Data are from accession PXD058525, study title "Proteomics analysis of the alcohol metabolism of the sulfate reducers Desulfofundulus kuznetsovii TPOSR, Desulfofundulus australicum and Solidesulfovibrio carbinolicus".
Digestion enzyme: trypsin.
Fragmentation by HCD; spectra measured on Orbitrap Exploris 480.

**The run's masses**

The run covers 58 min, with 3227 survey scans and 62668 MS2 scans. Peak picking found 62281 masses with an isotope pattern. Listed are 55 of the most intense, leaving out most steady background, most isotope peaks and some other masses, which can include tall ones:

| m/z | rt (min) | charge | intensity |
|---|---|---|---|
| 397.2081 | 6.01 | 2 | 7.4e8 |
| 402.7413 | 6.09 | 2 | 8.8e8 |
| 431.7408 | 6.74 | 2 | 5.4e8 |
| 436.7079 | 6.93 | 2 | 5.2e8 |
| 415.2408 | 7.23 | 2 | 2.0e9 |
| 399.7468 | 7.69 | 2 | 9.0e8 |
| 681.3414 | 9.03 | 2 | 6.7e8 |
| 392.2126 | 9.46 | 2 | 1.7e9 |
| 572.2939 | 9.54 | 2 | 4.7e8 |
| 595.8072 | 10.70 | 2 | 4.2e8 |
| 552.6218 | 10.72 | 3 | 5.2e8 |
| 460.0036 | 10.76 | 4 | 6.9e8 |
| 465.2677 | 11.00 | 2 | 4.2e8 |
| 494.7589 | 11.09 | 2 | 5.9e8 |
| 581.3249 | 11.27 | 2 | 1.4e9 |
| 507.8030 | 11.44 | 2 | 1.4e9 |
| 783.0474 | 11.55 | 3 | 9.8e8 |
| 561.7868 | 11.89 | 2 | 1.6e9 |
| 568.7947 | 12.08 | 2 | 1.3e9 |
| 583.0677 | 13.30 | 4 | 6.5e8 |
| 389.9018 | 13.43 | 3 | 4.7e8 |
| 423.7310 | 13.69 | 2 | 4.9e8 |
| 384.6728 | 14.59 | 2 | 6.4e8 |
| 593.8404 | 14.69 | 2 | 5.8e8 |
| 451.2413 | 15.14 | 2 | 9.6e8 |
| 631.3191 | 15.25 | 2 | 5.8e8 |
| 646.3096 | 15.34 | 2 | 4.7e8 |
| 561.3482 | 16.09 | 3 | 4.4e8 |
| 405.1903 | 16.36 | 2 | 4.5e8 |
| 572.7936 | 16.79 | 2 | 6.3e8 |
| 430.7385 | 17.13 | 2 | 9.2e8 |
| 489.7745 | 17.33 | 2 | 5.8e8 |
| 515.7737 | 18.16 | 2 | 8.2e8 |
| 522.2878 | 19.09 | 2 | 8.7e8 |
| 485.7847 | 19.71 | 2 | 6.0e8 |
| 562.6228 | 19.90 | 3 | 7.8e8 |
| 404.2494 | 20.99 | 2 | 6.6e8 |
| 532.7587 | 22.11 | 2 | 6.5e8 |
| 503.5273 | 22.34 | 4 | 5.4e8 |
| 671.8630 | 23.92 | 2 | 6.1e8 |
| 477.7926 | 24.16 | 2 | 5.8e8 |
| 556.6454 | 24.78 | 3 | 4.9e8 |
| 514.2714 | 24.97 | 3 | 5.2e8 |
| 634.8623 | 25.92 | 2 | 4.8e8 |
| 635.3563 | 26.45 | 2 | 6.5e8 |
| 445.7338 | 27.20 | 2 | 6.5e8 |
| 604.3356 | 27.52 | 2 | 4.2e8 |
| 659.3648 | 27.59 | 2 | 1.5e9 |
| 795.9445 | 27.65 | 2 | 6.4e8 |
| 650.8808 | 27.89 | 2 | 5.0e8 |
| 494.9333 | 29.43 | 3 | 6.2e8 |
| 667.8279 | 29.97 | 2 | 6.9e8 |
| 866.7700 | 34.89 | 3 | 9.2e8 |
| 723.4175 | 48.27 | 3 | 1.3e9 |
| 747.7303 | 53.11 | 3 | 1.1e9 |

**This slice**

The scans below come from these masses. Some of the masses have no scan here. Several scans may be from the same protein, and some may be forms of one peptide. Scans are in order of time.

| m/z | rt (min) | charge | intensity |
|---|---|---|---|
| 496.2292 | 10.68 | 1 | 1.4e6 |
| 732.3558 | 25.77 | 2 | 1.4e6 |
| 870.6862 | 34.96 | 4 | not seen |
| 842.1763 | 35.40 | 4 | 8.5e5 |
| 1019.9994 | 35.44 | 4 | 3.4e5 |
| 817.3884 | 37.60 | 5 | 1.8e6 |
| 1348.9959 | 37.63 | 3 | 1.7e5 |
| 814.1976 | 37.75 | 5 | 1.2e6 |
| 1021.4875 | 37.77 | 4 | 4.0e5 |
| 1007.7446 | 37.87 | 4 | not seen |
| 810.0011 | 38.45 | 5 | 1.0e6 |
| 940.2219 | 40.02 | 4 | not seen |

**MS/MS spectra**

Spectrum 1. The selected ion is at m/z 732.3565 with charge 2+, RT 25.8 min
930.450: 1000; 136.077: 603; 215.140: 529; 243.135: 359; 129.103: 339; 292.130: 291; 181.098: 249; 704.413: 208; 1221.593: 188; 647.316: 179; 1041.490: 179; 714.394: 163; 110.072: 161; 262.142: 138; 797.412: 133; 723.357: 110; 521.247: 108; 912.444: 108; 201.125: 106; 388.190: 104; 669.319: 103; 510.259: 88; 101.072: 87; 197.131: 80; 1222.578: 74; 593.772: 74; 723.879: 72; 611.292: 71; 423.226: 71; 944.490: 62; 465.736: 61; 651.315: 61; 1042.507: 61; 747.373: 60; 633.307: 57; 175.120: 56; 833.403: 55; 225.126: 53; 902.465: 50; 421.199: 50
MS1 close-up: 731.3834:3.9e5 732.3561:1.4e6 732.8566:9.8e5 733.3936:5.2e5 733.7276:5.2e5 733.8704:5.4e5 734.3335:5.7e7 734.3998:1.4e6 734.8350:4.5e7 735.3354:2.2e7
Peak annotations: y2 +KD 262.142, y4 +TF 510.259, y5 +H 647.316, y6 +W 833.403, y7 +P 930.450, y7^2 465.736, y9 +YQ 1221.593, y9^2 611.292, b2 +EI 243.135, y7-H2O 912.444, y8-NH3 1041.490, y8-NH3^2 521.247, b2-H2O 225.126, b3-H2O 388.190, a2 215.140, p-H2O^2 723.357, int YQ 292.130, int PWH 421.199, int PWHTF 669.319, int PWHTFK 797.412, Imm-Q 101.072, Imm-H 110.072, Imm-Y 136.077
Best hit: EIYQPWHTFKD - 99%

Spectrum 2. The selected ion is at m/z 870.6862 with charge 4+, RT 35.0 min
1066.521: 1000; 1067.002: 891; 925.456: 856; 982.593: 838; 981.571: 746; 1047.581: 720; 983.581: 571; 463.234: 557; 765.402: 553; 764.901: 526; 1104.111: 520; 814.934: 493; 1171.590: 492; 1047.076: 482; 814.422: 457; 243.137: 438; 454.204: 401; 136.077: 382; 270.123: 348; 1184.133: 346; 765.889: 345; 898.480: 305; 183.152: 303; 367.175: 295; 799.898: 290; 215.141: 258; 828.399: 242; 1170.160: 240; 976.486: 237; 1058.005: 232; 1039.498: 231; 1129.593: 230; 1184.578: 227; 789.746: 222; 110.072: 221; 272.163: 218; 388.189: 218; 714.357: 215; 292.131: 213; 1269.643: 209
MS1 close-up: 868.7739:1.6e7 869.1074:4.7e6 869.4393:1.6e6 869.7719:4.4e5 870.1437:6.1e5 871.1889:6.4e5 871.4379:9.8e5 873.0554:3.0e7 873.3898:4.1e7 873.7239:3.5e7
Peak annotations: y2 +HN 270.123, y3 +P 367.175, y4 +S 454.204, y6 +FI 714.357, y7 +N 828.399, y8 +P 925.456, y8^2 463.234, y9 +N 1039.498, b2 +EI 243.137, b18^2 1066.521, b20^2 +PI 1171.590, b21^3 +V 814.422, y20-NH3^2 1067.002, b3-H2O 388.189, b9-H2O 1184.578, b18-NH3^2 1058.005, b22-NH3^2 1269.643, a2 215.141, int YQ 292.131, Imm-H 110.072, Imm-Y 136.077
Best hit: EIYQPWHTFKDNVGISTDPIVNPNFISPHN - 90%

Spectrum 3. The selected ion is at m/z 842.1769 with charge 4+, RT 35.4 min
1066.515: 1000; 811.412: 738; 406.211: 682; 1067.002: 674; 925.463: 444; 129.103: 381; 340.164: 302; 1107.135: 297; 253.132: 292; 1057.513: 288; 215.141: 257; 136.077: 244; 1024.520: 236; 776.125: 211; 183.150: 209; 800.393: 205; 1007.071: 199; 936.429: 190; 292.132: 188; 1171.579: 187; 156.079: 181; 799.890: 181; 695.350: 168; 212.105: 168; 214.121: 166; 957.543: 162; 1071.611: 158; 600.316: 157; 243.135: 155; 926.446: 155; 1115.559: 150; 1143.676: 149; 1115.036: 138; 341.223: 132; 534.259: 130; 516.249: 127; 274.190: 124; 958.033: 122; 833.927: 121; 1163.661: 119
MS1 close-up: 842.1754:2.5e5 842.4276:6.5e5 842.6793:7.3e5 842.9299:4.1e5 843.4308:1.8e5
Compared with scan 2, the neutral mass is about 114.04 Da lighter. The peaks in common include that scan's b2, b18^2 and b20^2. Moved by the same mass, divided by the ion's charge: scan 2's y3 to 253.132 (y2 here), y4 to 340.164 (y3 here), y6 to 600.316 (y5 here), y8 to 811.412 (y7 here), y8^2 to 406.211 (y7^2 here).
Peak annotations: y1 +H 156.079, y2 +P 253.132, y3 +S 340.164, y5 +FI 600.316, y7 +PN 811.412, y7^2 406.211, y8 +N 925.463, y9 +V 1024.520, b2 +EI 243.135, b4 +YQ 534.259, b18^2 1066.515, b19^2 +P 1115.036, b20^2 +I 1171.579, b4-H2O 516.249, b7-H2O 936.429, b18-H2O^2 1057.513, a2 215.141, int NP 212.105, int NV 214.121, int YQ 292.132, Imm-Y 136.077
Best hit: EIYQPWHTFKDNVGISTDPIVNPNFISPH - 90%

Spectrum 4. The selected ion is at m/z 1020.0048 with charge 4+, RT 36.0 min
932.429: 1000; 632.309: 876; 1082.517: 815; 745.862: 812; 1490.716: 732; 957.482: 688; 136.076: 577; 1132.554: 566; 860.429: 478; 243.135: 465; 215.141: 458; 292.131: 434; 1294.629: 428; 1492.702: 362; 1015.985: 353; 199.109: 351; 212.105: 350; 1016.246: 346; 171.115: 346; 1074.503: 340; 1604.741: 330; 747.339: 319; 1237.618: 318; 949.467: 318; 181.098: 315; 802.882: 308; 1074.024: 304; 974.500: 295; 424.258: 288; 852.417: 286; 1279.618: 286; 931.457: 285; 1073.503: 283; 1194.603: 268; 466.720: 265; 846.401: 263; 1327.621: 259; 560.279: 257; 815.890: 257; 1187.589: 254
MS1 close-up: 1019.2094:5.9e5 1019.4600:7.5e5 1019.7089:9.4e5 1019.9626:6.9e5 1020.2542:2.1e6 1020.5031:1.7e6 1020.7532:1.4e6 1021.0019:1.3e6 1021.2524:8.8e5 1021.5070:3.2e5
Peak annotations: y7 932.429, y7^2 466.720, y9 +IS 1132.554, y10 +F 1279.618, y12 +PN 1490.716, y12^2 745.862, y13 +N 1604.741, y13^2 802.882, y14^2 +V 852.417, y16^2 +PI 957.482, b2 +EI 243.135, b18^2 1082.517, b20^2 +PI 1187.589, b17-H2O^2 1015.985, b18-H2O^2 1073.503, a2 215.141, int GI 171.115, int NP 212.105, int YQ 292.131, int PIVN 424.258, Imm-Y 136.076
Best hit: EIYQPW(+31.99)HTFKDNVGISTDPIVNPNFISPHNFMMR - 30%

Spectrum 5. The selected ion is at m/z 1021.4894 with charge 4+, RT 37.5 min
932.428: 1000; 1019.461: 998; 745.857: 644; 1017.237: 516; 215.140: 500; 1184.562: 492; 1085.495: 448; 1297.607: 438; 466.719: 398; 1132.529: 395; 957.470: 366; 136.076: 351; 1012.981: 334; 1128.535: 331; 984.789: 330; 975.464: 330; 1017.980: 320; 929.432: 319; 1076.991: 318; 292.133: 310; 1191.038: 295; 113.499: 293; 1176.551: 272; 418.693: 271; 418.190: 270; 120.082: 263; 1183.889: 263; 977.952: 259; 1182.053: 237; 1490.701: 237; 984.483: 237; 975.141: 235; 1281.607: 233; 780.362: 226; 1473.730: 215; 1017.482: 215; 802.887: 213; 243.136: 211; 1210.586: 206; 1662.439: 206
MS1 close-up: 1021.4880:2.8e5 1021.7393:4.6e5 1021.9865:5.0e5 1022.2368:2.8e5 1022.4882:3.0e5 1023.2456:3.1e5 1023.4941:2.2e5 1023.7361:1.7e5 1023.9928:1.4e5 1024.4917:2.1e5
Peak annotations: y6^2 418.190, y7 +P 932.428, y7^2 466.719, y8 +S 1019.461, y9 +I 1132.529, y12 +PNF 1490.701, y12^2 745.857, y13^2 +N 802.887, y16^2 +PIV 957.470, y20^2 1184.562, y30^3 1183.889, b2 +EI 243.136, b12^2 780.362, b18^2 1085.495, b25^3 984.483, b18-NH3^2 1076.991, b20-NH3^2 1182.053, a2 215.140, p-NH3^4 1017.237, int YQ 292.133, Imm-F 120.082, Imm-Y 136.076, y6^2 isotope 418.693, p-NH3^4 isotope 1017.482
Best hit: EIYQPWHTFKDNVGISTDPIVNPNFISPHNFMMR with a potassium ion in place of a proton (+37.956 Da); the site is not settled - 40%

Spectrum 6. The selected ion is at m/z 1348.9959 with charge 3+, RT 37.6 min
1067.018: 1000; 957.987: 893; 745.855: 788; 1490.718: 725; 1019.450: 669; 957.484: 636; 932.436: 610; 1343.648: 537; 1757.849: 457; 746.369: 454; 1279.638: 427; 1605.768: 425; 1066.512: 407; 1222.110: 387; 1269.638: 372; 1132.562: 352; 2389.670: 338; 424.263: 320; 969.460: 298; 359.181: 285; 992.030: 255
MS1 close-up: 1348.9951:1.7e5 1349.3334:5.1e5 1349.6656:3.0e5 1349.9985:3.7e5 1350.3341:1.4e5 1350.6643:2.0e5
Against scan 2, this peptide measures about 565.25 Da heavier. Recurring here: that scan's b18^2. Shifted by that mass, divided by the ion's charge: scan 2's y3 to 932.436 (y7 here), y4 to 1019.450 (y8 here), y8 to 1490.718 (y12 here), y8^2 to 745.855 (y12^2 here).
Peak annotations: y7 932.436, y8 +S 1019.450, y9 +I 1132.562, y12 +PNF 1490.718, y12^2 745.855, y16^2 957.484, b18^2 1066.512, b28^2 1605.768, b22-NH3^2 1269.638, y16^2 isotope 957.987, b18^2 isotope 1067.018
Best hit: EIYQPWHTFKDNVGISTDPIVNPNFISPHNFMMR - 60%

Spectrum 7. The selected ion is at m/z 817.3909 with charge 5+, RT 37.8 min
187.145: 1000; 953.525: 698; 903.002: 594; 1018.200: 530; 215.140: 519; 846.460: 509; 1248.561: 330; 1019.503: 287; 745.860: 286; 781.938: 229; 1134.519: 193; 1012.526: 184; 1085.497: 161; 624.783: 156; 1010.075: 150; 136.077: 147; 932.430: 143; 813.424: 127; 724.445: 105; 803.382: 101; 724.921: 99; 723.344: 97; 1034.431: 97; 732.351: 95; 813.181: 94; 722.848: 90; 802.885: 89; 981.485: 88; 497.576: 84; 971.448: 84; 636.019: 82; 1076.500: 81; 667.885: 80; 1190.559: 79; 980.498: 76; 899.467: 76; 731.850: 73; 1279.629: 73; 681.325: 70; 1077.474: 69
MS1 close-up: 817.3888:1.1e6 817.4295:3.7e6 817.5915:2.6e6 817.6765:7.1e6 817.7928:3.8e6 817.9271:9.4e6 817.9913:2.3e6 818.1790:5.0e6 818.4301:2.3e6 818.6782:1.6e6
Peak annotations: y7 932.430, y10 +FIS 1279.629, y12^2 +PN 745.860, y12^3 497.576, y13^2 +N 802.885, b11^2 723.344, b18^2 1085.497, b20^2 +PI 1190.559, a2 215.140, Imm-Y 136.077, y13^2 isotope 803.382
Best hit: EIYQPWHTFKDNVGISTDPIVNPNFISPHNFMMR with a calcium ion in place of two protons (+37.947 Da) (unlocalised) - 40%

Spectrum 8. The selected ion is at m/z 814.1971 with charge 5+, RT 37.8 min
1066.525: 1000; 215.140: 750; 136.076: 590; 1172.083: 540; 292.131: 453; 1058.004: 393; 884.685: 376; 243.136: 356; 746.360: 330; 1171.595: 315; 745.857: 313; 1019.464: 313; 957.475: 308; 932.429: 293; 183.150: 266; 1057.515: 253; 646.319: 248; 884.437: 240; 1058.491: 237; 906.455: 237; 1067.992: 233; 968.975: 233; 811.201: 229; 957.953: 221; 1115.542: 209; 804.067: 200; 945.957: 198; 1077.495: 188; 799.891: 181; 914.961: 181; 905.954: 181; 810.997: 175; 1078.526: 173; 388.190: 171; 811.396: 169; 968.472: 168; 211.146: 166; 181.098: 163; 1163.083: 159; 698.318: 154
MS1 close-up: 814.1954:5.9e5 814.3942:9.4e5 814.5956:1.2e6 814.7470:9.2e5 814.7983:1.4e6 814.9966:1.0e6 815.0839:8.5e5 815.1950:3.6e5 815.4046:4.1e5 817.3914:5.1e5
Peak annotations: y5 698.318, y7 +PH 932.429, y8 +S 1019.464, y12^2 745.857, y16^2 957.475, b2 +EI 243.136, b15^2 914.961, b18^2 +STD(+21.98) 1077.495, y18-NH3^2 1067.992, b3-H2O 388.190, b15-H2O^2 905.954, b15-NH3^2 906.455, a2 215.140, Imm-Y 136.076, y12^2 isotope 746.360
Best hit: EIYQPWHTFKDNVGISTDPIVNPNFISPHNFMMR plus a sodium ion in place of a proton (+21.982 Da), site not determined - 40%

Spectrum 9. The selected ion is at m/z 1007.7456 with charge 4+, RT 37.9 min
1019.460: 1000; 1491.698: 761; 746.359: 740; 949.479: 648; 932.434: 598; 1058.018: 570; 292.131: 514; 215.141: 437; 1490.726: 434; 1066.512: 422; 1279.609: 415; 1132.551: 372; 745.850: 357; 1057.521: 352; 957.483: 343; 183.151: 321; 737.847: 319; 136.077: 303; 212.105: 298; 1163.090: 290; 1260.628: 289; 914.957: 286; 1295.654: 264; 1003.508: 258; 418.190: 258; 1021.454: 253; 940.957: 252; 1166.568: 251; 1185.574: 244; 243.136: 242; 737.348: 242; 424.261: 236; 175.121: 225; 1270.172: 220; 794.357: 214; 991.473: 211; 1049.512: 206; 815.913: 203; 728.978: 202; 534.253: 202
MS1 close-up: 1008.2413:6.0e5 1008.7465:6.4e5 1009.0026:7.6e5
Peak annotations: y1 +R 175.121, y6^2 418.190, y7 +P 932.434, y8 +S 1019.460, y9 +I 1132.551, y10 +F 1279.609, y12 +PN 1490.726, y12^2 745.850, y13^2 +N(-17.03) 794.357, y21^2 1185.574, b2 +EI 243.136, b4 +YQ 534.253, b15^2 914.957, b18^2 +STD 1066.512, y12-NH3^2 737.348, b16-H2O^2 949.479, b18-H2O^2 1057.521, b22-H2O^2 1260.628, a2 215.141, int PN 212.105, int YQ 292.131, Imm-Y 136.077, y12-NH3^2 isotope 737.847, b18-H2O^2 isotope 1058.018
Best hit: EIYQPWHTFKDNVGISTDPIVN(-17.03)PNFISPHNFMMR - 35%

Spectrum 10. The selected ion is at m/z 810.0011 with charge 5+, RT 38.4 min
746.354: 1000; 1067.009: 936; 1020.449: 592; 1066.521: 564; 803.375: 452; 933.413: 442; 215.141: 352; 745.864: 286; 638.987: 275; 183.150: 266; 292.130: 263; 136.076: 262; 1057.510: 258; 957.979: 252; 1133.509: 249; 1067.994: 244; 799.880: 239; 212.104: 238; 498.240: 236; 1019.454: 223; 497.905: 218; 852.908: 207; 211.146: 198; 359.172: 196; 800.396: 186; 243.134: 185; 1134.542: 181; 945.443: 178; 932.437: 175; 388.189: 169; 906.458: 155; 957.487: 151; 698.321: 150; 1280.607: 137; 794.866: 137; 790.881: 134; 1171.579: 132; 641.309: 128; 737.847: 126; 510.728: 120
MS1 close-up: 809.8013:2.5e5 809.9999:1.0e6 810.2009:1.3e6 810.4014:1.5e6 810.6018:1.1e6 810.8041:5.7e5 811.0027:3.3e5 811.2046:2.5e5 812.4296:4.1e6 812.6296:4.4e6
Relative to scan 2, the neutral mass is about 566.25 Da heavier. Shared peaks include that scan's b2, b18^2 and b20^2. Moved by the same mass, divided by the ion's charge: scan 2's y3 to 933.413 (y7 here), y4 to 1020.449 (y8 here), y6 to 1280.607 (y10 here), y8^2 to 746.354 (y12^2 here).
Peak annotations: y7 933.413, y8 +S 1020.449, y8^2 510.728, y10 +FI 1280.607, y12^2 +PN 746.354, y12^3 497.905, y13^2 +N 803.375, y14^2 +V 852.908, y16^2 +PI 957.979, y16^3 638.987, b2 +EI 243.134, b18^2 1066.521, b20^2 +PI 1171.579, y12-NH3^2 737.847, y13-NH3^2 794.866, b3-H2O 388.189, b15-NH3^2 906.458, b18-H2O^2 1057.510, a2 215.141, int PI-CO 183.150, int PI 211.146, int NP 212.104, int YQ 292.130, int PNF 359.172, Imm-Y 136.076, y12^3 isotope 498.240
Best hit: EIYQPWHTFKDNVGISTDPIVNPNFISPHN(+0.98)FMMR - 55%

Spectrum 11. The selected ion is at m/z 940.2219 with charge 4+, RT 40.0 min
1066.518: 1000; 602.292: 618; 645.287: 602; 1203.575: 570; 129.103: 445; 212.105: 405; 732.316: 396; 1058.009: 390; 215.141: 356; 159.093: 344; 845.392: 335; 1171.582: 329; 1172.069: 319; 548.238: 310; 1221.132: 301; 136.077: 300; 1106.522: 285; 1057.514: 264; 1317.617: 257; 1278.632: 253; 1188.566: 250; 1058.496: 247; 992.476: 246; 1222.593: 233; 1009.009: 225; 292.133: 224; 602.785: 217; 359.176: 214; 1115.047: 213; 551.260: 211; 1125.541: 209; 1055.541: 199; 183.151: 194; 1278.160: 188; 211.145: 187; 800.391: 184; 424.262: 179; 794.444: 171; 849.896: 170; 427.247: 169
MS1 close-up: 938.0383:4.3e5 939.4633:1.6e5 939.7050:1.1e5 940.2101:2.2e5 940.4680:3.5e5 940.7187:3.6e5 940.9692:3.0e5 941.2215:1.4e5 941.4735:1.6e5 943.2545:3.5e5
Relative to scan 2, this peptide measures about 278.14 Da heavier. Recurring here: that scan's b18^2 and b20^2. Shifted by that mass, divided by the ion's charge: scan 2's y7 to 1106.522 (y9 here), y8 to 1203.575 (y10 here), y8^2 to 602.292 (y10^2 here), y9 to 1317.617 (y11 here).
Peak annotations: y4 548.238, y5 +P 645.287, y6 +S 732.316, y8 +FI 992.476, y9 +N 1106.522, y10 +P 1203.575, y10^2 602.292, y11 +N 1317.617, y23^2 1278.632, b17^2 1009.009, b18^2 +D 1066.518, b19^2 +P 1115.047, b20^2 +I 1171.582, b21^2 +V 1221.132, b22^2 +N 1278.160, b14-NH3^2 849.896, b18-H2O^2 1057.514, b18-NH3^2 1058.009, a2 215.141, int PI-CO 183.151, int PI 211.145, int NP 212.105, int YQ 292.133, int PNF 359.176, int PIVN 424.262, Imm-Y 136.077, Imm-W 159.093
Best hit: EIYQPWHTFKDNVGISTDPIVNPNFISPHNFM - 90%

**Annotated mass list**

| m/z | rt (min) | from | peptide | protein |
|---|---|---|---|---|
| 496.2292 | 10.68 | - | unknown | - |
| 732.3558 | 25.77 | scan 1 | EIYQPWHTFKD | aprA |
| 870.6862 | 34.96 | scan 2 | EIYQPWHTFKDNVGISTDPIVNPNFISPHN | aprA |
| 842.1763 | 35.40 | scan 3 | EIYQPWHTFKDNVGISTDPIVNPNFISPH | aprA |
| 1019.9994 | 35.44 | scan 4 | EIYQPW(+31.99)HTFKDNVGISTDPIVNPNFISPHNFMMR (only a guess) | aprA, if the peptide is right |
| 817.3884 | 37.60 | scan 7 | EIYQPWHTFKDNVGISTDPIVNPNFISPHNFMMR with a calcium ion in place of two protons (+37.947 Da); the site is not settled (only a guess) | aprA, if the peptide is right |
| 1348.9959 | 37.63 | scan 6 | EIYQPWHTFKDNVGISTDPIVNPNFISPHNFMMR (uncertain) | aprA, if the peptide is right |
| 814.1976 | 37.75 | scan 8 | EIYQPWHTFKDNVGISTDPIVNPNFISPHNFMMR with a sodium ion in place of a proton (+21.982 Da); the site is not settled (only a guess) | aprA, if the peptide is right |
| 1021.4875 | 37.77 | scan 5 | EIYQPWHTFKDNVGISTDPIVNPNFISPHNFMMR with a potassium ion in place of a proton (+37.956 Da); the site is not settled (only a guess) | aprA, if the peptide is right |
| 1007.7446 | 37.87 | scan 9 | EIYQPWHTFKDNVGISTDPIVN(-17.03)PNFISPHNFMMR (only a guess) | aprA, if the peptide is right |
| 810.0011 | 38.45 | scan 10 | EIYQPWHTFKDNVGISTDPIVNPNFISPHN(+0.98)FMMR (uncertain) | aprA, if the peptide is right |
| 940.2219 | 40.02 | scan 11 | EIYQPWHTFKDNVGISTDPIVNPNFISPHNFM | aprA |

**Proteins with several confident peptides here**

- Scans 1, 2, 3 and 11: 4 peptides of Adenylyl-sulfate reductase subunit alpha (aprA, A0A4P6HRV0, Solidesulfovibrio carbinolicus). These scans cover residues 510-541 of its 666 residues. Scans 4, 5, 6, 7, 8, 9 and 10 may belong here too.